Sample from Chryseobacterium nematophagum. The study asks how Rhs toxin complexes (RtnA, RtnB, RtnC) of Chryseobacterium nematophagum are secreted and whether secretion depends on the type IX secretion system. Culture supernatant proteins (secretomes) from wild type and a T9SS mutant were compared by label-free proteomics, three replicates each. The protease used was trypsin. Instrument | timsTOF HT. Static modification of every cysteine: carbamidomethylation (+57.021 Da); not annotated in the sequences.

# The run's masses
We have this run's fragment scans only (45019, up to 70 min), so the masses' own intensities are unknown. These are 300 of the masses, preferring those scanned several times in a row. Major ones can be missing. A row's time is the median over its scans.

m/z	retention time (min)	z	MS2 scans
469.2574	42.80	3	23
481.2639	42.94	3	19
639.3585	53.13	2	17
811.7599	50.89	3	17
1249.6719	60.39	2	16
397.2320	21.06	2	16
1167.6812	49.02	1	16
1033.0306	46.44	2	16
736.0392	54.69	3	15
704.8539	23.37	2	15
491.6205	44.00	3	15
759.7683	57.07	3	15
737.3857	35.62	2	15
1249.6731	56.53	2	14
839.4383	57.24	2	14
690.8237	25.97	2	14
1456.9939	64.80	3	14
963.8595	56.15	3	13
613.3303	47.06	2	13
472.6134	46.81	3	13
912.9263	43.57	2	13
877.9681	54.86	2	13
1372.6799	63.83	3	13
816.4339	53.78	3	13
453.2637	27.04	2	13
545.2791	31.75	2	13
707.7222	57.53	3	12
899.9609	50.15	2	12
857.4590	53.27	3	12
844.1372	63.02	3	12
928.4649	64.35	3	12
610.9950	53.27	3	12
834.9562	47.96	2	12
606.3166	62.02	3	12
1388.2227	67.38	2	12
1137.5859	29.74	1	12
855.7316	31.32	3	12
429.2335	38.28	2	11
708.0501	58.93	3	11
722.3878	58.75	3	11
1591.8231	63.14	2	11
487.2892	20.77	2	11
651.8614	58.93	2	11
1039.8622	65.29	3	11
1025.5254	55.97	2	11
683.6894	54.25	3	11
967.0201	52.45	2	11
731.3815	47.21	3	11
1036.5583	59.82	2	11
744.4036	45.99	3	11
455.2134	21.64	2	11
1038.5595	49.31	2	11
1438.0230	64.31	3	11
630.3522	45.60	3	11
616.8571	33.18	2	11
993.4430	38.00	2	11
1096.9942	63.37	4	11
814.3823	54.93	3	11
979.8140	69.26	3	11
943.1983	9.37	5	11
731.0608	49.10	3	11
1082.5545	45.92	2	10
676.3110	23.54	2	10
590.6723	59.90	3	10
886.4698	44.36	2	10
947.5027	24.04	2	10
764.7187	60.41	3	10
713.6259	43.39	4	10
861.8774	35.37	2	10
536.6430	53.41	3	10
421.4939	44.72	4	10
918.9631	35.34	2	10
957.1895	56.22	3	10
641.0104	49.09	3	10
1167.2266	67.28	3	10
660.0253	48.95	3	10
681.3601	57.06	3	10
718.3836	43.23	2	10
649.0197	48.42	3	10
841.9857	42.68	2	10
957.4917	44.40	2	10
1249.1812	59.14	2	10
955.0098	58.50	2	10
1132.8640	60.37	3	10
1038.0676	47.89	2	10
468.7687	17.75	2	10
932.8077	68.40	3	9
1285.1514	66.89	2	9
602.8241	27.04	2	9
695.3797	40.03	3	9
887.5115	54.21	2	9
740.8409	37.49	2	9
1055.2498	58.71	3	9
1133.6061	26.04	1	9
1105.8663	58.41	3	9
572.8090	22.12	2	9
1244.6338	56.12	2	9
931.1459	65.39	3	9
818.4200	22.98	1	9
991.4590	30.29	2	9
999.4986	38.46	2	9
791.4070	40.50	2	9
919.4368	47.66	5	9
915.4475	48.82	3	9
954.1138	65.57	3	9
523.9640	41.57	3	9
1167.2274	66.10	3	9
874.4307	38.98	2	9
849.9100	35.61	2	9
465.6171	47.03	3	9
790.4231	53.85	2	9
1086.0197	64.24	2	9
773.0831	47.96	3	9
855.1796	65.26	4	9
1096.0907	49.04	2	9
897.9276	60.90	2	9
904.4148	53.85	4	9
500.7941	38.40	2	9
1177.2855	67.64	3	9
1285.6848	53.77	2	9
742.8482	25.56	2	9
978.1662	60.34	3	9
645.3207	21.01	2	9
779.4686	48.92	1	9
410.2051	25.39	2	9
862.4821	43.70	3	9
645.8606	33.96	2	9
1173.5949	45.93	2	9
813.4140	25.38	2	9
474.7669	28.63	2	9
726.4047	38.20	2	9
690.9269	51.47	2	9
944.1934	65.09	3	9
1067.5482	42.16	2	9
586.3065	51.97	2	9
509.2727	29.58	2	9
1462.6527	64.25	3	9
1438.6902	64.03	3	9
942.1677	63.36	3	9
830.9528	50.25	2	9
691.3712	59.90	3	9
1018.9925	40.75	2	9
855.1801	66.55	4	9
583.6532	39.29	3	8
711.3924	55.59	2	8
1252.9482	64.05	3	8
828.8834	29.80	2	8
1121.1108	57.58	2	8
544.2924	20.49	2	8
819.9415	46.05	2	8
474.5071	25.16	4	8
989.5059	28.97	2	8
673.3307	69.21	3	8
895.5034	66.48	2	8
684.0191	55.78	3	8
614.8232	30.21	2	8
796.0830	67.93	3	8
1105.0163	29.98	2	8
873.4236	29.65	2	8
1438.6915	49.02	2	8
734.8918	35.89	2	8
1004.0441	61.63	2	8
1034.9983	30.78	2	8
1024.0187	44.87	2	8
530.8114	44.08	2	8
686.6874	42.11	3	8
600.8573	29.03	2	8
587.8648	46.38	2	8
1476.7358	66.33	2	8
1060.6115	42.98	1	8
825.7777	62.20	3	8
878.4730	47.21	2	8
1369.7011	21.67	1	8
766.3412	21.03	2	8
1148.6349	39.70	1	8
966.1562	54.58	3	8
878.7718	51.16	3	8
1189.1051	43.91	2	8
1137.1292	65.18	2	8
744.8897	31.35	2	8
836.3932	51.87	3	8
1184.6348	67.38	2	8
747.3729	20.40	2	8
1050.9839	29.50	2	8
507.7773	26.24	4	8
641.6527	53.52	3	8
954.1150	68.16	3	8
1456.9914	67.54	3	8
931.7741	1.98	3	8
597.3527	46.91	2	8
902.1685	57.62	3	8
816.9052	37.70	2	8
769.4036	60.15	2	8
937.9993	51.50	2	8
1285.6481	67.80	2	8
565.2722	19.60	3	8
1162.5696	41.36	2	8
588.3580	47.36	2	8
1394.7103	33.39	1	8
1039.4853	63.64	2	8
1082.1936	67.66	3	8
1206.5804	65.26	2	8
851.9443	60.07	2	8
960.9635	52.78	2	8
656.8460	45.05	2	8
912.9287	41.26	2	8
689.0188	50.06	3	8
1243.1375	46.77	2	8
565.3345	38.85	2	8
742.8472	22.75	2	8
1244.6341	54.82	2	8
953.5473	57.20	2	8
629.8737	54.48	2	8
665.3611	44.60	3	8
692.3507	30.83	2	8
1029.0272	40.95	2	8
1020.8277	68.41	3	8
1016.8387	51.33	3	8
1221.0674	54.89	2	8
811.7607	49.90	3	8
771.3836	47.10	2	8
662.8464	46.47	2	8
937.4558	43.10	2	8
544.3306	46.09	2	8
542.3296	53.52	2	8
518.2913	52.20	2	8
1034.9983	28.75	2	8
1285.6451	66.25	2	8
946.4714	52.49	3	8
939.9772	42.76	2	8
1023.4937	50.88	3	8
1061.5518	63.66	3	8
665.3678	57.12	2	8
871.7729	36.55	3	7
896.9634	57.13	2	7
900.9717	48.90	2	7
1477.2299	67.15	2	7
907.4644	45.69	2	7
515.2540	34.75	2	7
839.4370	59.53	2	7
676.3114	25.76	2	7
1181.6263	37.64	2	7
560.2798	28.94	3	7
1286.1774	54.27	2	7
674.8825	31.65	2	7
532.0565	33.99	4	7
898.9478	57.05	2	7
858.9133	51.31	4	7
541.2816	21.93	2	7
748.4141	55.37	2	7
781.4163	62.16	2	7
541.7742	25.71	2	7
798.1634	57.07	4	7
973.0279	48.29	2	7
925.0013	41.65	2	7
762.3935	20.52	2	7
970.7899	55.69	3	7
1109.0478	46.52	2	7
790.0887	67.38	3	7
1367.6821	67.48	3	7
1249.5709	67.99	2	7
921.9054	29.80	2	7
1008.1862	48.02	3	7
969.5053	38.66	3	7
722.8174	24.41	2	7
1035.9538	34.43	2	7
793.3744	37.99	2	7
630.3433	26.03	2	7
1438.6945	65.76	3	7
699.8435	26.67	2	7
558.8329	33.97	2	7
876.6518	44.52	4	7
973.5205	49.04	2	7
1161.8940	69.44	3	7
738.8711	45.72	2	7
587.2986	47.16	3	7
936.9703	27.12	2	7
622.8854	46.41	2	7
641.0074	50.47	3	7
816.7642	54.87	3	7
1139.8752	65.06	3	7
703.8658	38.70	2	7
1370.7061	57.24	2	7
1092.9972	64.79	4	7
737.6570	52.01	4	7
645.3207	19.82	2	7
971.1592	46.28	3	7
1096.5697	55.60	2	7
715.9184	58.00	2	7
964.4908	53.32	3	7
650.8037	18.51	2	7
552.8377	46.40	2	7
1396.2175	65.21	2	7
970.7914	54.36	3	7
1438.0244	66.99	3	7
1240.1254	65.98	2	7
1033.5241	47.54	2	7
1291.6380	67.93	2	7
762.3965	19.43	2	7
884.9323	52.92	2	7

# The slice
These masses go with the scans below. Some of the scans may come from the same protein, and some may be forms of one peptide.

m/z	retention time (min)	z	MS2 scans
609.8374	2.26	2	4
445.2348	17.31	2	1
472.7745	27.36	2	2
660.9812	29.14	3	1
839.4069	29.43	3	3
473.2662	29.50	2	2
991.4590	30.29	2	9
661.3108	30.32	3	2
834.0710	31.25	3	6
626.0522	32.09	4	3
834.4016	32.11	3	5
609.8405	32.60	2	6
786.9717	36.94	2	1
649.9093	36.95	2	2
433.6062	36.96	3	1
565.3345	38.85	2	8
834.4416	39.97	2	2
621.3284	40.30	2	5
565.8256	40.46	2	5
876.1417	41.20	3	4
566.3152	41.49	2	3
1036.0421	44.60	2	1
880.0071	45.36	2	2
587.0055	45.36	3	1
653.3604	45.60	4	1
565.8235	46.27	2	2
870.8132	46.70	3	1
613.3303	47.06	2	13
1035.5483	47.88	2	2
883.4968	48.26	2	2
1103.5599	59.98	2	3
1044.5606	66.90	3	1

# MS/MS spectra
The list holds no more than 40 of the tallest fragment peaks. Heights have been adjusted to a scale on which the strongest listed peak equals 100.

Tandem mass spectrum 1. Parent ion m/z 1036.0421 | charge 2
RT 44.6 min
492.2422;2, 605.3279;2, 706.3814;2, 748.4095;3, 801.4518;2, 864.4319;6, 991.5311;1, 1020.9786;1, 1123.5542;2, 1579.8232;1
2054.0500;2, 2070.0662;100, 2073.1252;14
ID: SGAYLLTLEMKDGTTQ[Deamidated]TIK [more likely than not]
Source protein: T9SS C-terminal target domain-containing protein (D1632_13485, A0A3M7L789), if the peptide is right
Labelled peaks:
mz,ion
864.4319,y8+
1123.5542,y10+
1579.8232,y14+
492.2422,b5+
605.3279,b6+
706.3814,b7+
801.4518,b8-H2O+

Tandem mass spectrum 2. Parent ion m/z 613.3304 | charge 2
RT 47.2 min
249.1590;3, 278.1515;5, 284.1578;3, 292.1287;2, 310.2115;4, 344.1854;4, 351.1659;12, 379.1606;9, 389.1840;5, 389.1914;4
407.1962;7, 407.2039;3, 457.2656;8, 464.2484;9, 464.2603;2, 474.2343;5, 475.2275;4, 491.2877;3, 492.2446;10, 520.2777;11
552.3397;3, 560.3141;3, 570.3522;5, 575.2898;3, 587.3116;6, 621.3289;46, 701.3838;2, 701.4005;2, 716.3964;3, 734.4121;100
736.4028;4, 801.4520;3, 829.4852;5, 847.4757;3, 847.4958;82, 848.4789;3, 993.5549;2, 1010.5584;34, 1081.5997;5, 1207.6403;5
ID: SGAYLLTLEMK [almost certain]
Source protein: T9SS C-terminal target domain-containing protein (D1632_13485, A0A3M7L789)
Labelled peaks:
mz,ion
278.1515,y2+
407.1962,y3+
520.2777,y4+
621.3289,y5+
734.4121,y6+
847.4958,y7+
1010.5584,y8+
1081.5997,y9+
379.1606,b4+
492.2446,b5+
389.1840,y3-H2O+
716.3964,y6-H2O+
829.4852,y7-H2O+
474.2343,b5-H2O+
801.4520,b8-H2O+
351.1659,a4+
464.2484,a5+
292.1287,int GAY
457.2656,int LTLE
491.2877,int YLLT

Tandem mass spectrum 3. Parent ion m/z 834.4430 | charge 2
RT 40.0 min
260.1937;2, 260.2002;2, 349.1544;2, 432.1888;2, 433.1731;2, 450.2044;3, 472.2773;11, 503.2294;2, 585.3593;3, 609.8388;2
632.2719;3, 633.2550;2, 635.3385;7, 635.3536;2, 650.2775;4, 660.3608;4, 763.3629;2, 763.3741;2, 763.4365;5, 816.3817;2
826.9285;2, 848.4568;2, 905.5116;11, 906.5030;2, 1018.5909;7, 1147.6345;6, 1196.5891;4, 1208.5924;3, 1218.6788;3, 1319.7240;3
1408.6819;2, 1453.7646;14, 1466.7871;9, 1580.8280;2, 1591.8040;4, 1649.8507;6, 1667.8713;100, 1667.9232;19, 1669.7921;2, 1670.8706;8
ID: none found

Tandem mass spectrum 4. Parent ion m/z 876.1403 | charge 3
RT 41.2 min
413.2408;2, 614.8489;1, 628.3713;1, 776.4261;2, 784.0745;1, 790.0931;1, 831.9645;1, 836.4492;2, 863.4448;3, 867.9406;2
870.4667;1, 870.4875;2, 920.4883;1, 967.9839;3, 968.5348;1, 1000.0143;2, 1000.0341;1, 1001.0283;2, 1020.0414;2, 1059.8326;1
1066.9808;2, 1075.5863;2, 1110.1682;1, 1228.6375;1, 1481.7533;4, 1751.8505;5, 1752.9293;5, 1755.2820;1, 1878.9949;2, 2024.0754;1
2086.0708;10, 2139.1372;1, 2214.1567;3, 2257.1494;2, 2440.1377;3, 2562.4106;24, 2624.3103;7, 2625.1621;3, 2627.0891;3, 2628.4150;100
ID: LGELKSGAYLLTLEM[Oxidation]KDGTTQTIK [highly likely]
Source protein: T9SS C-terminal target domain-containing protein (D1632_13485, A0A3M7L789)
Labelled peaks:
mz,ion
863.4448,y8+
1481.7533,y13+
1000.0341,y18++
2086.0708,y19+
2214.1567,y20+
776.4261,y21+++
1228.6375,y22++
413.2408,b4+
628.3713,b6+
1878.9949,b17+
614.8489,b12-H2O++
870.4667,p-NH3+++

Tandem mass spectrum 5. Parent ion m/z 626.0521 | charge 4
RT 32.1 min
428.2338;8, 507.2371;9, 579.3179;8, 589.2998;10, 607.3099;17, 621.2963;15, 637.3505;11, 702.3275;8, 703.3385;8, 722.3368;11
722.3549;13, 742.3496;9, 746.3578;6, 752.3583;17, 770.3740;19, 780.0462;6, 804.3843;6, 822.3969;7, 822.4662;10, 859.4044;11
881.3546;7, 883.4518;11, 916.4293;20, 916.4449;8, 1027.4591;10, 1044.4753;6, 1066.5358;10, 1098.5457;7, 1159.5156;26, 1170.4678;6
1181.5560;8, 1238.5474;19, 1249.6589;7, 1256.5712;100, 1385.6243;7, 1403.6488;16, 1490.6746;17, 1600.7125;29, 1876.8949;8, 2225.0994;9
ID: YIDKSYIQSFPN[Deamidated]QGHTMNASAK [highly likely] / YIDKSYIQSFPNQ[Deamidated]GHTMNASAK [less likely]
Too few site-determining ions to place the modification firmly.
Source protein: Alpha/beta hydrolase (D1632_03905, A0A3M7LG72)
Labelled peaks (first sequence):
mz,ion
621.2963,y6+
722.3549,y7+
859.4044,y8+
916.4293,y9+
1044.4753,y10+
1159.5156,y11+
1256.5712,y12+
1403.6488,y13+
702.3275,y13++
1490.6746,y14+
742.3496,y20+++
780.0462,y21+++
607.3099,b5+
770.3740,b6+
883.4518,b7+
1098.5457,b9+
1027.4591,y10-NH3+
1238.5474,y12-H2O+
1385.6243,y13-H2O+
1600.7125,y15-H2O+
1876.8949,y17-H2O+
589.2998,b5-H2O+
752.3583,b6-H2O+
579.3179,a5+

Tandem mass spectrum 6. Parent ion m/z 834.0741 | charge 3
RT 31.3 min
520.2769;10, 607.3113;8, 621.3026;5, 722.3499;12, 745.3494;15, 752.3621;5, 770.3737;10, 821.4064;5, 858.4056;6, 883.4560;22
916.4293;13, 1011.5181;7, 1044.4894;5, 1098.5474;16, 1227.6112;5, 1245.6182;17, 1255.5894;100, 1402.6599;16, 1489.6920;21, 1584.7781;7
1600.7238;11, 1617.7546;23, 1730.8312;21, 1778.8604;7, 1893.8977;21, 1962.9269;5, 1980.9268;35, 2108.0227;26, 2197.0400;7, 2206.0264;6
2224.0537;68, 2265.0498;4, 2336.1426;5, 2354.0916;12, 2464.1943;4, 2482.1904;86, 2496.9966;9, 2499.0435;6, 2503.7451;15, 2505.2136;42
Against scan 5, the neutral mass is about 0.98 Da lighter. Shared peaks include scan 5's b5+, b6+, b7+, b9+, y6+, y7+, y9+ and y10+. Shifted by that mass: that scan's y12+ to 1255.5894, y13+ to 1402.6599, y14+ to 1489.6920.
ID: YIDKSYIQSFPNQGHTMNASAK [almost certain]
Source protein: Alpha/beta hydrolase (D1632_03905, A0A3M7LG72)
Labelled peaks:
mz,ion
621.3026,y6+
722.3499,y7+
916.4293,y9+
1044.4894,y10+
1255.5894,y12+
1402.6599,y13+
1489.6920,y14+
745.3494,y14++
1617.7546,y15+
1730.8312,y16+
1893.8977,y17+
1980.9268,y18+
2224.0537,y20+
520.2769,b4+
607.3113,b5+
770.3737,b6+
883.4560,b7+
1011.5181,b8+
1098.5474,b9+
1245.6182,b10+
1584.7781,b13+
821.4064,b14++
1778.8604,b15+
2354.0916,b21+
1600.7238,y15-NH3+
1962.9269,y18-H2O+
2206.0264,y20-H2O+
752.3621,b6-H2O+
1227.6112,b10-H2O+
2265.0498,b20-H2O+

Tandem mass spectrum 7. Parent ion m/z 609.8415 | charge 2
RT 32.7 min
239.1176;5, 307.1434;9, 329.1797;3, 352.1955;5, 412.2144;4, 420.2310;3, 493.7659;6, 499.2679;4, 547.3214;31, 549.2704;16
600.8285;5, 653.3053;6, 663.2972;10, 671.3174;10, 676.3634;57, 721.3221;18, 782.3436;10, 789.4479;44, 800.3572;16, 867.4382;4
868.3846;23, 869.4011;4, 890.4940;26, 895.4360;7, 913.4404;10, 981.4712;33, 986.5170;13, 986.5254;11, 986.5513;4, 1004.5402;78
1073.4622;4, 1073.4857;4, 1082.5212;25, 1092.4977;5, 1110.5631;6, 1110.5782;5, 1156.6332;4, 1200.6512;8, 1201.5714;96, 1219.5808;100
ID: TINTLESATLR [almost certain]
Source protein: T9SS C-terminal target domain-containing protein (D1632_13485, A0A3M7L789)
Labelled peaks:
mz,ion
547.3214,y5+
676.3634,y6+
789.4479,y7+
890.4940,y8+
1004.5402,y9+
329.1797,b3+
986.5254,y9-H2O+
493.7659,y9-H2O++
600.8285,p-H2O++

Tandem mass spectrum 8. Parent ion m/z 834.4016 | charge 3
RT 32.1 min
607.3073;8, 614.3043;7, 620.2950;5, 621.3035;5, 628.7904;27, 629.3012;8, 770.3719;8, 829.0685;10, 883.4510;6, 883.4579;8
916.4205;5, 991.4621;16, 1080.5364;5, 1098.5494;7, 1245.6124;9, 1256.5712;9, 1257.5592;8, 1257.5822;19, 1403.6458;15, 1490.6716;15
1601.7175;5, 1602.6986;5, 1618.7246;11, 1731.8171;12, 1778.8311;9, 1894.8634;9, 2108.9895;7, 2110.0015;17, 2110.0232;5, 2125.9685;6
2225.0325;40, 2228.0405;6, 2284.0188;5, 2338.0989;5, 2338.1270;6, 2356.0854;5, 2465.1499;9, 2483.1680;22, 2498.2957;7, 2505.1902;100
The same neutral mass as scan 5, at another charge and at about the same time. A modification may sit on another residue here, which would move the fragments between the two sites. Shared peaks include that scan's b6+, b7+, b9+, y6+, y9+, y12+, y13+ and y14+.
ID: YIDKSYIQSFPNQ[Deamidated]GHTMNASAK [more likely than not] / YIDKSYIQSFPN[Deamidated]QGHTMNASAK [less likely]
Too few site-determining ions to place the modification firmly.
Source protein: Alpha/beta hydrolase (D1632_03905, A0A3M7LG72)
Labelled peaks (first sequence):
mz,ion
621.3035,y6+
916.4205,y9+
1256.5712,y12+
628.7904,y12++
1403.6458,y13+
1490.6716,y14+
1618.7246,y15+
1731.8171,y16+
1894.8634,y17+
991.4621,y18++
2110.0015,y19+
2225.0325,y20+
2338.1270,y21+
607.3073,b5+
770.3719,b6+
883.4579,b7+
1098.5494,b9+
1245.6124,b10+
2125.9685,b18+
2284.0188,b20+
1601.7175,y15-NH3+
1080.5364,b9-H2O+
614.3043,b10-H2O++

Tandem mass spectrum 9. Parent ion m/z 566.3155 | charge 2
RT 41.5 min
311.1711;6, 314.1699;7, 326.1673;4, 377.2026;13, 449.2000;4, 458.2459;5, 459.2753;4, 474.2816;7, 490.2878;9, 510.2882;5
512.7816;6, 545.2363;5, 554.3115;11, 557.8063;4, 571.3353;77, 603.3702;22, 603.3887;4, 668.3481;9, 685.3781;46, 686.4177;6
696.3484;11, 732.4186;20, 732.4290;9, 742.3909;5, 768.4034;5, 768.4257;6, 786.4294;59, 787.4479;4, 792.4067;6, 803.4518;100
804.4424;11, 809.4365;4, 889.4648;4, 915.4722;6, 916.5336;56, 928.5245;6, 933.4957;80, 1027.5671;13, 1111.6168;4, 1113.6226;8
ID: NTIAQ[Deamidated]ILTQ[Deamidated]K [almost certain]
Source protein: Alpha/beta hydrolase (D1632_03905, A0A3M7LG72)
Labelled peaks:
mz,ion
377.2026,y3+
490.2878,y4+
603.3702,y5+
732.4186,y6+
803.4518,y7+
916.5336,y8+
786.4294,y7-NH3+
311.1711,b3-H2O+
557.8063,p-NH3++
314.1699,int IAQ[Deamidated]

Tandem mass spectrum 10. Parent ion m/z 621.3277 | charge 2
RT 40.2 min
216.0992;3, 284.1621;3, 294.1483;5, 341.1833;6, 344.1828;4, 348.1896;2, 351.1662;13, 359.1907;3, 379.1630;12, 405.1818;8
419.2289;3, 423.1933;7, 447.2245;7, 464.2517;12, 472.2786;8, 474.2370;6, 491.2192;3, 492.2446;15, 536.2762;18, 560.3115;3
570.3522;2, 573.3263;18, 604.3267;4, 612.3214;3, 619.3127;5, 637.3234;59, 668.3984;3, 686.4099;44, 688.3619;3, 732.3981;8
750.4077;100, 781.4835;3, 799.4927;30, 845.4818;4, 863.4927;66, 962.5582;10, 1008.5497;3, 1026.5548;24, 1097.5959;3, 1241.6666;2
Against scan 2, this peptide measures about 15.99 Da heavier. The peaks in common include scan 2's b4+ and b5+. Shifted by that mass: that scan's y2+ to 294.1483, y3+ to 423.1933, y4+ to 536.2762, y5+ to 637.3234, y6+ to 750.4077.
ID: SGAYLLTLEM[Oxidation]K [almost certain]
Source protein: T9SS C-terminal target domain-containing protein (D1632_13485, A0A3M7L789)
Labelled peaks:
mz,ion
294.1483,y2+
423.1933,y3+
536.2762,y4+
637.3234,y5+
750.4077,y6+
863.4927,y7+
1026.5548,y8+
1097.5959,y9+
216.0992,b3+
379.1630,b4+
492.2446,b5+
359.1907,y3-CH4SO+
405.1818,y3-H2O+
472.2786,y4-CH4SO+
573.3263,y5-CH4SO+
619.3127,y5-H2O+
686.4099,y6-CH4SO+
732.3981,y6-H2O+
799.4927,y7-CH4SO+
845.4818,y7-H2O+
962.5582,y8-CH4SO+
1008.5497,y8-H2O+
474.2370,b5-H2O+
688.3619,b7-H2O+
351.1662,a4+
464.2517,a5+
612.3214,p-H2O++
344.1828,int TLE
348.1896,int AYL
491.2192,int TLEM[Oxidation]

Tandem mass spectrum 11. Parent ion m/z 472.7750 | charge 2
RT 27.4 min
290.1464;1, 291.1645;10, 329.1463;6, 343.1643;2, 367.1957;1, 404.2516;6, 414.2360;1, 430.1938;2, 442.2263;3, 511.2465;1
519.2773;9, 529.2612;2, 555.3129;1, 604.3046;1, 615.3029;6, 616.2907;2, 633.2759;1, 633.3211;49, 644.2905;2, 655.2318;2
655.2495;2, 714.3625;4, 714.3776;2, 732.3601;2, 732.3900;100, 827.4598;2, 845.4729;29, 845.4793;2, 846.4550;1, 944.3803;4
ID: VLVNDISGK [almost certain]
Source protein: T9SS C-terminal target domain-containing protein (D1632_13485, A0A3M7L789)
Labelled peaks:
mz,ion
291.1645,y3+
404.2516,y4+
519.2773,y5+
633.3211,y6+
732.3900,y7+
845.4729,y8+
616.2907,y6-NH3+
714.3776,y7-H2O+
827.4598,y8-H2O+
414.2360,y8-H2O++
329.1463,int VND
343.1643,int NDI
430.1938,int NDIS
442.2263,int LVND

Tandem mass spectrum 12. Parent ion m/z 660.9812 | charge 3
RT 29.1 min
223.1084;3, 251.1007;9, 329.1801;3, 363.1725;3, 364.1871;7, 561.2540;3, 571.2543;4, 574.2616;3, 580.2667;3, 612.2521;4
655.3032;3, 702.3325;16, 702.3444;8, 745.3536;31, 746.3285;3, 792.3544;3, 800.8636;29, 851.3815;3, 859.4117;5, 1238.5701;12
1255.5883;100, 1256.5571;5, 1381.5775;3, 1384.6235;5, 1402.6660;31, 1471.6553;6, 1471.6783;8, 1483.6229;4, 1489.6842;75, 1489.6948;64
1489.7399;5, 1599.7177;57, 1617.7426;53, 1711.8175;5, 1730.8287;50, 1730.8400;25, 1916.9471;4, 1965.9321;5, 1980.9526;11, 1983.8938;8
Against scan 6, this peptide measures about 519.28 Da lighter. Shared peaks include scan 6's y12+, y13+, y14+, y14++, y15+ and y16+. Shifted by that mass: that scan's b6+ to 251.1007 (b2+ here), b7+ to 364.1871 (b3+ here).
ID: SYIQSFPNQGHTMNASAK [highly likely]
Source protein: Alpha/beta hydrolase (D1632_03905, A0A3M7LG72)
Labelled peaks:
mz,ion
859.4117,y8+
1255.5883,y12+
1402.6660,y13+
1489.6842,y14+
745.3536,y14++
1617.7426,y15+
1730.8287,y16+
251.1007,b2+
364.1871,b3+
746.3285,b13++
571.2543,y11-NH3++
1238.5701,y12-NH3+
1471.6783,y14-H2O+
1599.7177,y15-H2O+
800.8636,y15-NH3++
223.1084,a2+
655.3032,p-NH3+++
329.1801,int IQS

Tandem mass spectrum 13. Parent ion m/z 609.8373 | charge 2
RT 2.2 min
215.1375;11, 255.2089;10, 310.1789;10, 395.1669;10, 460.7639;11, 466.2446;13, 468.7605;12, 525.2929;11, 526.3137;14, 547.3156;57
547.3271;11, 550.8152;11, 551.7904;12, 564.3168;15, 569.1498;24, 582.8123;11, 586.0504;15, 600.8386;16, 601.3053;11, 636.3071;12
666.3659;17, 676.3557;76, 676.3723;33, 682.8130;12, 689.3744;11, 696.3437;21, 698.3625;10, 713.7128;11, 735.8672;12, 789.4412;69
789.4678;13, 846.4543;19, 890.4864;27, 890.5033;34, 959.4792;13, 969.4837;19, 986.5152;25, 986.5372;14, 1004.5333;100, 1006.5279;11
The same precursor as scan 7, but 30 min earlier. The peaks in common include that scan's y5+, y6+, y7+, y8+ and y9+.
ID: TINTLESATLR [almost certain]
Source protein: T9SS C-terminal target domain-containing protein (D1632_13485, A0A3M7L789)
Labelled peaks:
mz,ion
547.3156,y5+
676.3557,y6+
789.4412,y7+
890.4864,y8+
1004.5333,y9+
215.1375,b2+
986.5152,y9-H2O+

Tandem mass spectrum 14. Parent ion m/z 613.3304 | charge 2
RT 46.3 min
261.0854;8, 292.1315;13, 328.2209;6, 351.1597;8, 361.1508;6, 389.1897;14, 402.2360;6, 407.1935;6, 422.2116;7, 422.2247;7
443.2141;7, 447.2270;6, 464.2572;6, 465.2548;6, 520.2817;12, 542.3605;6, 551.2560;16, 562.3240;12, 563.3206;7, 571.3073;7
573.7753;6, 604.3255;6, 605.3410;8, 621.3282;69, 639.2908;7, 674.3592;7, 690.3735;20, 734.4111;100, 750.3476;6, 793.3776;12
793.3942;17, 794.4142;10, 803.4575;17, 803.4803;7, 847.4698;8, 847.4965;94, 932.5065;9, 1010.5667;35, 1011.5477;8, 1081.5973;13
Same precursor as scan 2. The peaks in common include scan 2's y3+, y4+, y5+, y6+, y7+, y8+ and y9+.
ID: SGAYLLTLEMK [almost certain]
Source protein: T9SS C-terminal target domain-containing protein (D1632_13485, A0A3M7L789)
Labelled peaks:
mz,ion
407.1935,y3+
520.2817,y4+
621.3282,y5+
734.4111,y6+
847.4965,y7+
1010.5667,y8+
1081.5973,y9+
389.1897,y3-H2O+
361.1508,b4-H2O+
604.3255,p-H2O++
292.1315,int GAY
328.2209,int LLT

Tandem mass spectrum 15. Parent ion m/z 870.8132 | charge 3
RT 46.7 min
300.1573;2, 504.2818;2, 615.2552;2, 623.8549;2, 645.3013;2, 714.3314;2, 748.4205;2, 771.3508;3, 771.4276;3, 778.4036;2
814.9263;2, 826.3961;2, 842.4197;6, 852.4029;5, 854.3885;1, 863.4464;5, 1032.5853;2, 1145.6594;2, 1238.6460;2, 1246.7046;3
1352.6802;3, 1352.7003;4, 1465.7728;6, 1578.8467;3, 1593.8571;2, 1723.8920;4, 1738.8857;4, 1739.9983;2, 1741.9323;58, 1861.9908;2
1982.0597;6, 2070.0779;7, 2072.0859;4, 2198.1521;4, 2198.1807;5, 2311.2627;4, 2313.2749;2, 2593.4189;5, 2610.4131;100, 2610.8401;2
Against scan 4, the neutral mass is about 15.98 Da lighter. The peaks in common include that scan's y8+. Moved by the same mass: that scan's y13+ to 1465.7728, y19+ to 2070.0779, y20+ to 2198.1807.
ID: LGELKSGAYLLTLEMKDGTTQTIK [highly likely]
Source protein: T9SS C-terminal target domain-containing protein (D1632_13485, A0A3M7L789)
Labelled peaks:
mz,ion
748.4205,y7+
863.4464,y8+
1465.7728,y13+
1578.8467,y14+
2070.0779,y19+
2198.1807,y20+
2311.2627,y21+
300.1573,b3+
1032.5853,b10+
1145.6594,b11+
1246.7046,b12+
623.8549,b12++
2610.4131,p+

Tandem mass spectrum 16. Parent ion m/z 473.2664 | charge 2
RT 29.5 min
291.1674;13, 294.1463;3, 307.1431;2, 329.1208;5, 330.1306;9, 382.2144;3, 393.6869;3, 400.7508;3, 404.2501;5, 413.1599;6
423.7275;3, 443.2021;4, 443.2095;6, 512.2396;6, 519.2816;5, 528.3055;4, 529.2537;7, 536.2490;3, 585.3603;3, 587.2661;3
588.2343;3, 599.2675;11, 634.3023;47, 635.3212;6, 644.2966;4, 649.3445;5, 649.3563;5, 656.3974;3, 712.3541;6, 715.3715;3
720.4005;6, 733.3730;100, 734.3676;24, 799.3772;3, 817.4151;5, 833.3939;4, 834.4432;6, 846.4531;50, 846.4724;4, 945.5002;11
Relative to scan 11, the neutral mass is about 0.98 Da heavier. The peaks in common include that scan's y3+, y4+ and y5+. Moved by the same mass: that scan's y6+ to 634.3023, y7+ to 733.3730, y8+ to 846.4531.
ID: VLVN[Deamidated]DISGK [almost certain]
Source protein: T9SS C-terminal target domain-containing protein (D1632_13485, A0A3M7L789)
Labelled peaks:
mz,ion
291.1674,y3+
404.2501,y4+
519.2816,y5+
634.3023,y6+
733.3730,y7+
846.4531,y8+
423.7275,y8++
715.3715,y7-H2O+
330.1306,int VN[Deamidated]D

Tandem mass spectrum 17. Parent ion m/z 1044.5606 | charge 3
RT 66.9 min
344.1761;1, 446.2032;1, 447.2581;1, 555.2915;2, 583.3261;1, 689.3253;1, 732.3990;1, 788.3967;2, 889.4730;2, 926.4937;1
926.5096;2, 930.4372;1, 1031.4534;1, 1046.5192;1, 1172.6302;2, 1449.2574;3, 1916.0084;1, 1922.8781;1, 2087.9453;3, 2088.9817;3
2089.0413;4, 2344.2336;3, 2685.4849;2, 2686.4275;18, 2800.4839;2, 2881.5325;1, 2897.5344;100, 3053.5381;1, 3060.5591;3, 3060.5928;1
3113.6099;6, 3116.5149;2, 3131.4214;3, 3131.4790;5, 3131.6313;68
ID: AYPNPFVDEVTISDIANVNKVLVNDISGK [about even]
Source protein: T9SS C-terminal target domain-containing protein (D1632_13485, A0A3M7L789), if the peptide is right
Labelled peaks:
mz,ion
732.3990,y7+
2686.4275,y25+
2800.4839,y26+
2897.5344,y27+
1449.2574,y27++
3060.5928,y28+
446.2032,b4+
3131.6313,p+
555.2915,int PNPFV

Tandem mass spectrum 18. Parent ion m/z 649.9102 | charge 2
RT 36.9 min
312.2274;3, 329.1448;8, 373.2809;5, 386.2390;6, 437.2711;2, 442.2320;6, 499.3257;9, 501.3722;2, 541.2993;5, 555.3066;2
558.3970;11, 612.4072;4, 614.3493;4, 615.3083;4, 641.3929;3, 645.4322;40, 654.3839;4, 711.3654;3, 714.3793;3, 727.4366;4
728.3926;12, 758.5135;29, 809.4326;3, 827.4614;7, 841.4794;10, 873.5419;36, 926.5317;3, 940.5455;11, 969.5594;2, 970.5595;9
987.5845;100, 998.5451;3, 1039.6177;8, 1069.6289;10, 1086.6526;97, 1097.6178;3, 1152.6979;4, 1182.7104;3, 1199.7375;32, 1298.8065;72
Compared with scan 11, the neutral mass is about 354.27 Da heavier. Moved by the same mass: that scan's y3+ to 645.4322 (y6+ here), y4+ to 758.5135 (y7+ here), y5+ to 873.5419 (y8+ here), y6+ to 987.5845 (y9+ here), y7+ to 1086.6526 (y10+ here).
ID: VLVNDISGKLIK [almost certain]
Source protein: T9SS C-terminal target domain-containing protein (D1632_13485, A0A3M7L789)
Labelled peaks:
mz,ion
373.2809,y3+
501.3722,y4+
558.3970,y5+
645.4322,y6+
758.5135,y7+
873.5419,y8+
437.2711,y8++
987.5845,y9+
1086.6526,y10+
1199.7375,y11+
312.2274,b3+
541.2993,b5+
654.3839,b6+
926.5317,b9+
1039.6177,b10+
1152.6979,b11+
970.5595,y9-NH3+
1069.6289,y10-NH3+
1182.7104,y11-NH3+
641.3929,p-NH3++
1298.8065,p+
329.1448,int VND
386.2390,int ISGK
442.2320,int LVND

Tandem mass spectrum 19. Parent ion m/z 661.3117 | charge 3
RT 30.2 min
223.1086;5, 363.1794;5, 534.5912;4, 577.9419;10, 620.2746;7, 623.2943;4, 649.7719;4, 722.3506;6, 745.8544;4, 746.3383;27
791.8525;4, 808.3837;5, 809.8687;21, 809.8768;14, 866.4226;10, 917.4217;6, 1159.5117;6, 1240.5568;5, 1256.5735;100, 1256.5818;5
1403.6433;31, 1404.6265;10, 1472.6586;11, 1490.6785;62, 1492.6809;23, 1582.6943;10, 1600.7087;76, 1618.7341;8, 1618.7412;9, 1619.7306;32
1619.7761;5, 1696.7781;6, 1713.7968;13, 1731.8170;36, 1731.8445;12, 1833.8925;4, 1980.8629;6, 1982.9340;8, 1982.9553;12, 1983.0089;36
ID: SYIQSFPNQGHTMN[Deamidated]ASAK [less likely] / SYIQSFPNQ[Deamidated]GHTMNASAK [less likely] / SYIQSFPN[Deamidated]QGHTMNASAK [less likely]
Too few site-determining ions to place the modification firmly.
Source protein: Alpha/beta hydrolase (D1632_03905, A0A3M7LG72), if the peptide is right
Labelled peaks (first sequence):
mz,ion
917.4217,y9+
1159.5117,y11+
1256.5735,y12+
1403.6433,y13+
1490.6785,y14+
1618.7341,y15+
809.8687,y15++
1731.8170,y16+
866.4226,y16++
577.9419,y16+++
746.3383,b13++
620.2746,y12-NH3++
1472.6586,y14-H2O+
1600.7087,y15-H2O+
1713.7968,y16-H2O+
223.1086,a2+

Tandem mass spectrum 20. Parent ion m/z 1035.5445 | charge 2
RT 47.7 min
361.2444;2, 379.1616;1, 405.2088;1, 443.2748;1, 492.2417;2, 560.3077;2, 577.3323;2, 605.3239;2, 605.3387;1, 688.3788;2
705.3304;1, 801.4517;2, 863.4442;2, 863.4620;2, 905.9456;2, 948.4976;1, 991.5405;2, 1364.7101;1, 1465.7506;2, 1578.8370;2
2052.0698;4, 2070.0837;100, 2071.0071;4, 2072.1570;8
Relative to scan 15, the neutral mass is about 540.34 Da lighter. Shared peaks include scan 15's y8+, y13+ and y14+. Shifted by that mass: that scan's b10+ to 492.2417 (b5+ here), b11+ to 605.3239 (b6+ here).
ID: SGAYLLTLEMKDGTTQTIK [almost certain]
Source protein: T9SS C-terminal target domain-containing protein (D1632_13485, A0A3M7L789)
Labelled peaks:
mz,ion
361.2444,y3+
863.4442,y8+
991.5405,y9+
1364.7101,y12+
1465.7506,y13+
1578.8370,y14+
379.1616,b4+
492.2417,b5+
605.3239,b6+
948.4976,b9+
905.9456,b17++
801.4517,b8-H2O+
577.3323,a6+
2070.0837,p+

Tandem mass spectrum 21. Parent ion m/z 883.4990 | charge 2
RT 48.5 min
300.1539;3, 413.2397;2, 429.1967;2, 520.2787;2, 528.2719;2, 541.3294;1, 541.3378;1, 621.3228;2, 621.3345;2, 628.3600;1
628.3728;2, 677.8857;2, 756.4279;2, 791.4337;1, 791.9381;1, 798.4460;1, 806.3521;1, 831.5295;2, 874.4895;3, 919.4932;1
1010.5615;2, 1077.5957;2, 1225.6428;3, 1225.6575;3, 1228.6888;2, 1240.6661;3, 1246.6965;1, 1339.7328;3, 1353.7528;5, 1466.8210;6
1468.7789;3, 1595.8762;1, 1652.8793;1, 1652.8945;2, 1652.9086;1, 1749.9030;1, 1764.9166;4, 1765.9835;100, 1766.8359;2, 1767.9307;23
Against scan 2, the neutral mass is about 540.34 Da heavier. Recurring here: scan 2's y4+, y5+ and y8+. Moved by the same mass: scan 2's b4+ to 919.4932 (b9+ here).
ID: LGELKSGAYLLTLEMK [almost certain]
Source protein: T9SS C-terminal target domain-containing protein (D1632_13485, A0A3M7L789)
Labelled peaks:
mz,ion
520.2787,y4+
621.3228,y5+
1010.5615,y8+
1225.6428,y11+
1353.7528,y12+
1466.8210,y13+
1595.8762,y14+
798.4460,y14++
1652.8945,y15+
300.1539,b3+
413.2397,b4+
541.3378,b5+
628.3728,b6+
756.4279,b8+
919.4932,b9+
1246.6965,b12+
1228.6888,b12-H2O+
874.4895,p-H2O++
1765.9835,p+
Probable second peptide in the scan: ADIEVYDMSGKLVISK [z=2] - b4+ 429.1967, y8+ 831.5295, y10+ 1077.5957, y11+ 1240.6661, y12+ 1339.7328, y13+ 1468.7789

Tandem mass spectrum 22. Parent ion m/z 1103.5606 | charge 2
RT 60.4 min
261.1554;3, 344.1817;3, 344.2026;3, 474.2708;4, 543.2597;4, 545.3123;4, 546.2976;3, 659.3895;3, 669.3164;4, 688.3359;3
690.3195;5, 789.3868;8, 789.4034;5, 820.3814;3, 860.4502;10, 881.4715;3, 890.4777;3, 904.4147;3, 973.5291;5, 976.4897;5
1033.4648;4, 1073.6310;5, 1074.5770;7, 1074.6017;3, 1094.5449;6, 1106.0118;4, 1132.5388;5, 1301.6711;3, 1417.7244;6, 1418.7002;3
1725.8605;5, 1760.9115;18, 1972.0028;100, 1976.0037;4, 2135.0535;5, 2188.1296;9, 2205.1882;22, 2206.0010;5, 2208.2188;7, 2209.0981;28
ID: AYPNPFVDEVTISDIANVNK [almost certain]
Source protein: T9SS C-terminal target domain-containing protein (D1632_13485, A0A3M7L789)
Labelled peaks:
mz,ion
261.1554,y2+
474.2708,y4+
545.3123,y5+
860.4502,y8+
973.5291,y9+
1074.5770,y10+
1417.7244,y13+
1760.9115,y16+
1972.0028,y18+
2135.0535,y19+
543.2597,b5+
690.3195,b6+
789.3868,b7+
904.4147,b8+
1033.4648,b9+
1132.5388,b10+
1094.5449,p-H2O++

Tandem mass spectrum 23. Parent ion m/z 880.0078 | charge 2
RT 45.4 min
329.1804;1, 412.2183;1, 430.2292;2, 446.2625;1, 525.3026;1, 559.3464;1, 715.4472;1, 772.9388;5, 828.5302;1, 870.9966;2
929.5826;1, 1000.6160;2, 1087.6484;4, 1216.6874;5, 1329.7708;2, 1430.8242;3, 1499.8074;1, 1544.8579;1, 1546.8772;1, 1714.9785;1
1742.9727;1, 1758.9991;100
Compared with scan 7, the neutral mass is about 540.33 Da heavier. Recurring here: scan 7's b3+. Shifted by that mass: scan 7's y5+ to 1087.6484 (y10+ here), y6+ to 1216.6874 (y11+ here), y7+ to 1329.7708 (y12+ here), y8+ to 1430.8242 (y13+ here), y9+ to 1544.8579 (y14+ here).
ID: TINTLESATLRLGELK [almost certain]
Source protein: T9SS C-terminal target domain-containing protein (D1632_13485, A0A3M7L789)
Labelled peaks:
mz,ion
446.2625,y4+
559.3464,y5+
715.4472,y6+
828.5302,y7+
929.5826,y8+
1000.6160,y9+
1087.6484,y10+
1216.6874,y11+
1329.7708,y12+
1430.8242,y13+
1544.8579,y14+
772.9388,y14++
329.1804,b3+
430.2292,b4+
1499.8074,b14+
412.2183,b4-H2O+
525.3026,b5-H2O+
870.9966,p-H2O++
1758.9991,p+

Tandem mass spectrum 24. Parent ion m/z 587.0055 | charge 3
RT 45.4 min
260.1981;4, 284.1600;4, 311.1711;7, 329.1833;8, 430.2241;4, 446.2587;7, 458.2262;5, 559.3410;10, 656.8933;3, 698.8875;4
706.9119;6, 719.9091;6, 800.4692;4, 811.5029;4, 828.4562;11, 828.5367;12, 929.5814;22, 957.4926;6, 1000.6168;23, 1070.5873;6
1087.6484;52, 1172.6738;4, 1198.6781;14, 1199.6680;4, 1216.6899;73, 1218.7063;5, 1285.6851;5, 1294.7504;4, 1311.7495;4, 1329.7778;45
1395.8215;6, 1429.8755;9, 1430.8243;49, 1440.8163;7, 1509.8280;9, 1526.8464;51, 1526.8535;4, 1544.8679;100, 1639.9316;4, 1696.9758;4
The same neutral mass as scan 23, at another charge and at about the same time. Shared peaks include that scan's y7+, y8+, y9+, y10+, y11+, y12+, y13+ and y14+.
ID: TINTLESATLRLGELK [almost certain]
Source protein: T9SS C-terminal target domain-containing protein (D1632_13485, A0A3M7L789)
Labelled peaks:
mz,ion
260.1981,y2+
446.2587,y4+
559.3410,y5+
828.5367,y7+
929.5814,y8+
1000.6168,y9+
1087.6484,y10+
1216.6899,y11+
1329.7778,y12+
1430.8243,y13+
1544.8679,y14+
329.1833,b3+
811.5029,y7-NH3+
1198.6781,y11-H2O+
1199.6680,y11-NH3+
706.9119,y13-H2O++
1526.8535,y14-H2O+
1639.9316,y15-H2O+
311.1711,b3-H2O+
458.2262,int NTLE

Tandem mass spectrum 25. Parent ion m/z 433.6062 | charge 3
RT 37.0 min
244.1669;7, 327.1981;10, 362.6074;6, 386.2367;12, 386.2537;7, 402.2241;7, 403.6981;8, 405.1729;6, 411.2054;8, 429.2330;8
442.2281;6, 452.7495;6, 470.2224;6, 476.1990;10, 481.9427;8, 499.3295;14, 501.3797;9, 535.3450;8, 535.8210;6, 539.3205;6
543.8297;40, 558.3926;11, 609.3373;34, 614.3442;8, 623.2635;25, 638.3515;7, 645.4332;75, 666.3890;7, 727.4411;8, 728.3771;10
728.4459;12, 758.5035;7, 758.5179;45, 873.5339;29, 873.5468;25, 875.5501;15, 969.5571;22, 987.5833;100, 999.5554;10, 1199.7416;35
Same neutral mass as scan 18, at another charge and at about the same time. Recurring here: that scan's y4+, y5+, y6+, y7+, y8+, y9+ and y11+.
ID: VLVNDISGKLIK [almost certain]
Source protein: T9SS C-terminal target domain-containing protein (D1632_13485, A0A3M7L789)
Labelled peaks:
mz,ion
501.3797,y4+
558.3926,y5+
645.4332,y6+
758.5179,y7+
873.5468,y8+
987.5833,y9+
543.8297,y10++
1199.7416,y11+

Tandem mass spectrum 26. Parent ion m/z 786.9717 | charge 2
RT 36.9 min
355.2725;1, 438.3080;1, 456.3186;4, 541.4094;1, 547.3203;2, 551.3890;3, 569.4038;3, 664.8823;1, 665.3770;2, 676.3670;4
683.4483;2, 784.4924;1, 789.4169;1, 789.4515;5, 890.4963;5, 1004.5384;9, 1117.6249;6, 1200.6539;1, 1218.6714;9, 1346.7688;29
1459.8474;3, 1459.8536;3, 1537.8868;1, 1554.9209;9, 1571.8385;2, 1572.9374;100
Relative to scan 7, the neutral mass is about 354.26 Da heavier. Recurring here: that scan's y5+, y6+, y7+, y8+ and y9+. Moved by the same mass: scan 7's b3+ to 683.4483 (b6+ here).
ID: LIKTINTLESATLR [almost certain]
Source protein: T9SS C-terminal target domain-containing protein (D1632_13485, A0A3M7L789)
Labelled peaks:
mz,ion
547.3203,y5+
676.3670,y6+
789.4515,y7+
890.4963,y8+
1004.5384,y9+
1117.6249,y10+
1218.6714,y11+
1346.7688,y12+
1459.8474,y13+
355.2725,b3+
456.3186,b4+
569.4038,b5+
683.4483,b6+
784.4924,b7+
1200.6539,y11-H2O+
664.8823,y12-H2O++
665.3770,y12-NH3++
438.3080,b4-H2O+
551.3890,b5-H2O+
541.4094,a5+
1572.9374,p+

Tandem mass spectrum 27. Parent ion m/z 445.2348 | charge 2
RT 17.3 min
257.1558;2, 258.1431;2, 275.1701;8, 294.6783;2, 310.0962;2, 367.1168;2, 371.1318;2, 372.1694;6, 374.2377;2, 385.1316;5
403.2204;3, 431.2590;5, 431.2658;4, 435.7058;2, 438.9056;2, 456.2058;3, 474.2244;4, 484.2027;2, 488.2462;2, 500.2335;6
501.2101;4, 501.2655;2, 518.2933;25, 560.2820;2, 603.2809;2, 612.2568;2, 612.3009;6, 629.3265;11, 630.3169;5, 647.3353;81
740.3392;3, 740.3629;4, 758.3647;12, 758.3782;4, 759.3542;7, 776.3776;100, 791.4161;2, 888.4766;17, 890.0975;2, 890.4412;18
ID: IQ[Deamidated]ESGVQK [almost certain]
Source protein: Alpha/beta hydrolase (D1632_03905, A0A3M7LG72)
Labelled peaks:
mz,ion
275.1701,y2+
374.2377,y3+
431.2590,y4+
518.2933,y5+
647.3353,y6+
776.3776,y7+
372.1694,b3+
258.1431,y2-NH3+
501.2655,y5-NH3+
629.3265,y6-H2O+
630.3169,y6-NH3+
758.3647,y7-H2O+
759.3542,y7-NH3+

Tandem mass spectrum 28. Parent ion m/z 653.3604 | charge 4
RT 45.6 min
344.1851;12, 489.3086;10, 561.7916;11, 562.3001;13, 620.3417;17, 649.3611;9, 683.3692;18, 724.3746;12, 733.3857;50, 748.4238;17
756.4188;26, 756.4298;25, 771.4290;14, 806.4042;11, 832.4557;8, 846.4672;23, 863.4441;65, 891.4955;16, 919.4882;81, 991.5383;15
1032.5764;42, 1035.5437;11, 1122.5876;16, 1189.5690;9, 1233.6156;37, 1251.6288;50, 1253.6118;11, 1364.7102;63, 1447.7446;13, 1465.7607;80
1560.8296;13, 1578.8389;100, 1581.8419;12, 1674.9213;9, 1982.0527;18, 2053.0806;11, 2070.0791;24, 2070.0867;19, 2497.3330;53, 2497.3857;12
The same neutral mass as scan 15, at another charge. Shared peaks include that scan's b10+, y7+, y8+, y13+, y14+ and y19+.
ID: LGELKSGAYLLTLEMKDGTTQTIK [almost certain]
Source protein: T9SS C-terminal target domain-containing protein (D1632_13485, A0A3M7L789)
Labelled peaks:
mz,ion
489.3086,y4+
748.4238,y7+
863.4441,y8+
991.5383,y9+
1122.5876,y10+
561.7916,y10++
1251.6288,y11+
1364.7102,y12+
1465.7607,y13+
733.3857,y13++
1578.8389,y14+
846.4672,y15++
2070.0791,y19+
1035.5437,y19++
2497.3330,y23+
756.4298,b8+
919.4882,b9+
1032.5764,b10+
1233.6156,y11-H2O+
1447.7446,y13-H2O+
724.3746,y13-H2O++
1560.8296,y14-H2O+
1674.9213,y15-NH3+
2053.0806,y19-NH3+
891.4955,a9+
344.1851,int TLE

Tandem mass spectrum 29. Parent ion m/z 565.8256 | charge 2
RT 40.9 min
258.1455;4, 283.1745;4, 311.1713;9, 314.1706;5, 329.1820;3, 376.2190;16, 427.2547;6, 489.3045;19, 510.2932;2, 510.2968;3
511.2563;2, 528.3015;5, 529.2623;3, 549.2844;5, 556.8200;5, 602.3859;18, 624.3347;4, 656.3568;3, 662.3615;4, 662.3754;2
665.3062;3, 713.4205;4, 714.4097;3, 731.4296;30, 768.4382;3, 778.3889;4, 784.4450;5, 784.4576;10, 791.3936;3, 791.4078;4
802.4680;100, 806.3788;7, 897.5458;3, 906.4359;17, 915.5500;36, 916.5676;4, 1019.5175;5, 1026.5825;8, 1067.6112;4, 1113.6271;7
Relative to scan 9, this peptide measures about 0.98 Da lighter. Moved by the same mass: scan 9's y3+ to 376.2190, y4+ to 489.3045, y5+ to 602.3859, y6+ to 731.4296, y7+ to 802.4680.
ID: NTIAQ[Deamidated]ILTQK [almost certain]
Source protein: Alpha/beta hydrolase (D1632_03905, A0A3M7LG72)
Labelled peaks:
mz,ion
376.2190,y3+
489.3045,y4+
602.3859,y5+
731.4296,y6+
802.4680,y7+
915.5500,y8+
329.1820,b3+
529.2623,b5+
258.1455,y2-NH3+
713.4205,y6-H2O+
714.4097,y6-NH3+
784.4576,y7-H2O+
897.5458,y8-H2O+
311.1713,b3-H2O+
511.2563,b5-H2O+
624.3347,b6-H2O+
556.8200,p-H2O++
314.1706,int IAQ[Deamidated]
427.2547,int IAQ[Deamidated]I

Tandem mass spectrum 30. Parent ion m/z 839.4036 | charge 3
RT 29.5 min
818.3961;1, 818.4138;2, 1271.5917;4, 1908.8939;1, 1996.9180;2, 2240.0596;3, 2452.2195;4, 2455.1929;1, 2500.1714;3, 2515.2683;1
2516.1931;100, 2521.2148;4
Against scan 6, the neutral mass is about 15.99 Da heavier. Moved by the same mass: scan 6's y12+ to 1271.5917, y18+ to 1996.9180, y20+ to 2240.0596.
ID: YIDKSYIQSFPNQGHTM[Oxidation]NASAK [about even]
Source protein: Alpha/beta hydrolase (D1632_03905, A0A3M7LG72), if the peptide is right
Labelled peaks:
mz,ion
1271.5917,y12+
1996.9180,y18+
2240.0596,y20+
2516.1931,p+

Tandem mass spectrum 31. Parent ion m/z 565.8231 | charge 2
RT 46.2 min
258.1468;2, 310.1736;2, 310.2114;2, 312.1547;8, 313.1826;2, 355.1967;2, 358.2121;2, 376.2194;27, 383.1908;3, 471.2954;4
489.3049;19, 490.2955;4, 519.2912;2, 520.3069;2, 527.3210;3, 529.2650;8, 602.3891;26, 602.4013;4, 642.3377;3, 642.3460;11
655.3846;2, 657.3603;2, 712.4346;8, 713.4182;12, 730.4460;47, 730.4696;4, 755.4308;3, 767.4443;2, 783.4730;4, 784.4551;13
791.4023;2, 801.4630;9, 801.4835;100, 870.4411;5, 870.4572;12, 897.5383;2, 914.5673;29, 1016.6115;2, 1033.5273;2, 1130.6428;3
The same precursor as scan 29, but 5 min later. A modification may sit on another residue here, which would move the fragments between the two sites. The peaks in common include scan 29's b5+, y3+, y4+ and y5+.
ID: N[Deamidated]TIAQILTQK [almost certain]
Source protein: Alpha/beta hydrolase (D1632_03905, A0A3M7LG72)
Labelled peaks:
mz,ion
376.2194,y3+
489.3049,y4+
602.3891,y5+
730.4460,y6+
801.4835,y7+
914.5673,y8+
529.2650,b5+
642.3460,b6+
755.4308,b7+
258.1468,y2-NH3+
358.2121,y3-H2O+
471.2954,y4-H2O+
712.4346,y6-H2O+
713.4182,y6-NH3+
783.4730,y7-H2O+
784.4551,y7-NH3+
897.5383,y8-NH3+
312.1547,b3-H2O+
383.1908,b4-H2O+
1130.6428,p+

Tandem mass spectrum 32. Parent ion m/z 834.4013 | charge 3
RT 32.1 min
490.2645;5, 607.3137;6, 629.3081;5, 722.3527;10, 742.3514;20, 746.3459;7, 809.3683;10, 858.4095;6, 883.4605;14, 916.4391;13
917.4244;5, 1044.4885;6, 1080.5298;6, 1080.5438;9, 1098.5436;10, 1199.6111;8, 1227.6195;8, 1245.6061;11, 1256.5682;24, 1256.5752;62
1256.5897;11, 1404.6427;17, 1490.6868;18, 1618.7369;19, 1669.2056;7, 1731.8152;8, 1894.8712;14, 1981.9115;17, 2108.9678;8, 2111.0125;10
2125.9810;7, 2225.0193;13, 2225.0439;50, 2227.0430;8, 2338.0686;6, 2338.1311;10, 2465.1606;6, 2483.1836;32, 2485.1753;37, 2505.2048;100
The same neutral mass as scan 5, at another charge and at about the same time. Recurring here: scan 5's b7+, b9+, y7+, y9+, y10+, y12+, y14+ and y20+++.
ID: YIDKSYIQSFPN[Deamidated]QGHTMNASAK [highly likely] / YIDKSYIQSFPNQ[Deamidated]GHTMNASAK [less likely]
Too few site-determining ions to place the modification firmly.
Source protein: Alpha/beta hydrolase (D1632_03905, A0A3M7LG72)
Labelled peaks (first sequence):
mz,ion
490.2645,y5+
722.3527,y7+
916.4391,y9+
1044.4885,y10+
1256.5682,y12+
1490.6868,y14+
1618.7369,y15+
1731.8152,y16+
1894.8712,y17+
1981.9115,y18+
2225.0193,y20+
742.3514,y20+++
2338.1311,y21+
607.3137,b5+
883.4605,b7+
1098.5436,b9+
1245.6061,b10+
2125.9810,b18+
1080.5298,b9-H2O+
1227.6195,b10-H2O+
2108.9678,b18-NH3+
2338.0686,b21-NH3+

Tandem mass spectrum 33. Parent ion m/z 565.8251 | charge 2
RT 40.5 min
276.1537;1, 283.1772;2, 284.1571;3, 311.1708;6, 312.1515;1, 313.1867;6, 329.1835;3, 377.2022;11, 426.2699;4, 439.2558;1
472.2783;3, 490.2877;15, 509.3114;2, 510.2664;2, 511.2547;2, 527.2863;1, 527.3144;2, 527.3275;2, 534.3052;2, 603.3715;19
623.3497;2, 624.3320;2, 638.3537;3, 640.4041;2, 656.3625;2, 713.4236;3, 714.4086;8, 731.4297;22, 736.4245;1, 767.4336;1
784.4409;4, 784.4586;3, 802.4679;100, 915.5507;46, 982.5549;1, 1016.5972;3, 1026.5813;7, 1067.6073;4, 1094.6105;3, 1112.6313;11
The same precursor as scan 29 and at about the same time. A modification may sit on another residue here, which would move the fragments between the two sites. The peaks in common include that scan's b3+, y6+, y7+ and y8+.
ID: NTIAQILTQ[Deamidated]K [almost certain]
Source protein: Alpha/beta hydrolase (D1632_03905, A0A3M7LG72)
Labelled peaks:
mz,ion
276.1537,y2+
377.2022,y3+
490.2877,y4+
603.3715,y5+
731.4297,y6+
802.4679,y7+
915.5507,y8+
1016.5972,y9+
329.1835,b3+
472.2783,y4-H2O+
713.4236,y6-H2O+
714.4086,y6-NH3+
784.4586,y7-H2O+
311.1708,b3-H2O+
312.1515,b3-NH3+
510.2664,b5-H2O+
511.2547,b5-NH3+
623.3497,b6-H2O+
624.3320,b6-NH3+
313.1867,int IAQ
426.2699,int IAQI

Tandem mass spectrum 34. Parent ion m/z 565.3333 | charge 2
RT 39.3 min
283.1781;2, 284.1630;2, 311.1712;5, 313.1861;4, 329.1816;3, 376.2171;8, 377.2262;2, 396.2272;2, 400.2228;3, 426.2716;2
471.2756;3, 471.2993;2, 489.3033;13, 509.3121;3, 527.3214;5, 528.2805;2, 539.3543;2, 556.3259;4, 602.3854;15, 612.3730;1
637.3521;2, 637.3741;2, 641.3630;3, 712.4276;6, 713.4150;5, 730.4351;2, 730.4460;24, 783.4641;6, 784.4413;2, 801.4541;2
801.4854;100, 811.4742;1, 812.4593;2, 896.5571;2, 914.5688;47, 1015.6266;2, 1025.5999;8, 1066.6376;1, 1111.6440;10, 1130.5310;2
Compared with scan 31, this peptide measures about 0.98 Da lighter. Recurring here: scan 31's y3+, y4+, y5+, y6+, y7+ and y8+. Moved by the same mass: scan 31's b5+ to 528.2805, b6+ to 641.3630.
ID: NTIAQILTQK [almost certain]
Source protein: Alpha/beta hydrolase (D1632_03905, A0A3M7LG72)
Labelled peaks:
mz,ion
376.2171,y3+
489.3033,y4+
602.3854,y5+
730.4460,y6+
801.4854,y7+
914.5688,y8+
1015.6266,y9+
329.1816,b3+
400.2228,b4+
528.2805,b5+
641.3630,b6+
471.2993,y4-H2O+
712.4276,y6-H2O+
713.4150,y6-NH3+
783.4641,y7-H2O+
896.5571,y8-H2O+
311.1712,b3-H2O+
556.3259,p-H2O++
313.1861,int IAQ
426.2716,int IAQI

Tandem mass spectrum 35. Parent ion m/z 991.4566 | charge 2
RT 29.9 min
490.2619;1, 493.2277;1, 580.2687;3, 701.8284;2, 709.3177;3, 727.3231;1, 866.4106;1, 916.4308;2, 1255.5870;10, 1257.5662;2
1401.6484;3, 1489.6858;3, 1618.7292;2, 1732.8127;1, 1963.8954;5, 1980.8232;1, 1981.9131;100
Relative to scan 12, this peptide measures about 0.98 Da heavier. Recurring here: that scan's y12+ and y14+. Shifted by that mass: scan 12's y15+ to 1618.7292.
ID: SYIQ[Deamidated]SFPNQGHTMNASAK [highly likely]
Source protein: Alpha/beta hydrolase (D1632_03905, A0A3M7LG72)
Labelled peaks:
mz,ion
490.2619,y5+
916.4308,y9+
1255.5870,y12+
701.8284,y13++
1489.6858,y14+
1618.7292,y15+
866.4106,y16++
493.2277,b4+
727.3231,b6+
709.3177,b6-H2O+
1981.9131,p+

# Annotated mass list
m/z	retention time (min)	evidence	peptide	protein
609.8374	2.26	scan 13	TINTLESATLR	T9SS C-terminal target domain-containing protein (A0A3M7L789)
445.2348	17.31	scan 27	IQ[Deamidated]ESGVQK	Alpha/beta hydrolase (A0A3M7LG72)
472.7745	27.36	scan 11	VLVNDISGK	T9SS C-terminal target domain-containing protein (A0A3M7L789)
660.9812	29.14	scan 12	SYIQSFPNQGHTMNASAK	Alpha/beta hydrolase (A0A3M7LG72)
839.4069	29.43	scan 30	YIDKSYIQSFPNQGHTM[Oxidation]NASAK (uncertain)	Alpha/beta hydrolase (A0A3M7LG72), if the peptide is right
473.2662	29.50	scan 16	VLVN[Deamidated]DISGK	T9SS C-terminal target domain-containing protein (A0A3M7L789)
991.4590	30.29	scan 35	SYIQ[Deamidated]SFPNQGHTMNASAK	Alpha/beta hydrolase (A0A3M7LG72)
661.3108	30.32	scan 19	SYIQSFPNQGHTMN[Deamidated]ASAK (only a guess)	Alpha/beta hydrolase (A0A3M7LG72), if the peptide is right
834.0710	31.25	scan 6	YIDKSYIQSFPNQGHTMNASAK	Alpha/beta hydrolase (A0A3M7LG72)
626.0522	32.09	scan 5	YIDKSYIQSFPN[Deamidated]QGHTMNASAK (site uncertain)	Alpha/beta hydrolase (A0A3M7LG72)
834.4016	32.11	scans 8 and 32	YIDKSYIQSFPN[Deamidated]QGHTMNASAK (site uncertain)	Alpha/beta hydrolase (A0A3M7LG72)
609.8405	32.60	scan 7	TINTLESATLR	T9SS C-terminal target domain-containing protein (A0A3M7L789)
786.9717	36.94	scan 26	LIKTINTLESATLR	T9SS C-terminal target domain-containing protein (A0A3M7L789)
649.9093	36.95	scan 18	VLVNDISGKLIK	T9SS C-terminal target domain-containing protein (A0A3M7L789)
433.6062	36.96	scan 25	VLVNDISGKLIK	T9SS C-terminal target domain-containing protein (A0A3M7L789)
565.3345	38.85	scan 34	NTIAQILTQK	Alpha/beta hydrolase (A0A3M7LG72)
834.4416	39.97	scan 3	unassigned	-
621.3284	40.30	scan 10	SGAYLLTLEM[Oxidation]K	T9SS C-terminal target domain-containing protein (A0A3M7L789)
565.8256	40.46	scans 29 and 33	NTIAQ[Deamidated]ILTQK	Alpha/beta hydrolase (A0A3M7LG72)
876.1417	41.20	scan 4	LGELKSGAYLLTLEM[Oxidation]KDGTTQTIK	T9SS C-terminal target domain-containing protein (A0A3M7L789)
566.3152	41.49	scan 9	NTIAQ[Deamidated]ILTQ[Deamidated]K	Alpha/beta hydrolase (A0A3M7LG72)
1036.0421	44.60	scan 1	SGAYLLTLEMKDGTTQ[Deamidated]TIK (uncertain)	T9SS C-terminal target domain-containing protein (A0A3M7L789), if the peptide is right
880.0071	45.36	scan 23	TINTLESATLRLGELK	T9SS C-terminal target domain-containing protein (A0A3M7L789)
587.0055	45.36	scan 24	TINTLESATLRLGELK	T9SS C-terminal target domain-containing protein (A0A3M7L789)
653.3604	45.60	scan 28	LGELKSGAYLLTLEMKDGTTQTIK	T9SS C-terminal target domain-containing protein (A0A3M7L789)
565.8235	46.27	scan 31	N[Deamidated]TIAQILTQK	Alpha/beta hydrolase (A0A3M7LG72)
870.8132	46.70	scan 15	LGELKSGAYLLTLEMKDGTTQTIK	T9SS C-terminal target domain-containing protein (A0A3M7L789)
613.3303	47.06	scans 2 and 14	SGAYLLTLEMK	T9SS C-terminal target domain-containing protein (A0A3M7L789)
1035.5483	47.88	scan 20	SGAYLLTLEMKDGTTQTIK	T9SS C-terminal target domain-containing protein (A0A3M7L789)
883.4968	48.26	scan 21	LGELKSGAYLLTLEMK	T9SS C-terminal target domain-containing protein (A0A3M7L789)
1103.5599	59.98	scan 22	AYPNPFVDEVTISDIANVNK	T9SS C-terminal target domain-containing protein (A0A3M7L789)
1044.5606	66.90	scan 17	AYPNPFVDEVTISDIANVNKVLVNDISGK (uncertain)	T9SS C-terminal target domain-containing protein (A0A3M7L789), if the peptide is right

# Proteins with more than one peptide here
- Scans 2, 4, 7, 10, 11, 13, 14, 15, 16, 18, 20, 21, 22, 23, 24, 25, 26 and 28: 10 peptides of T9SS C-terminal target domain-containing protein (D1632_13485, A0A3M7L789). These scans cover residues 86-152 of its 156 residues. Scans 1 and 17 may belong here too.
- Scans 5, 6, 8, 9, 12, 27, 29, 31, 32, 33, 34 and 35: 4 peptides of Alpha/beta hydrolase (D1632_03905, A0A3M7LG72). These scans cover residues 273-312 of its 315 residues. Scans 19 and 30 may belong here too.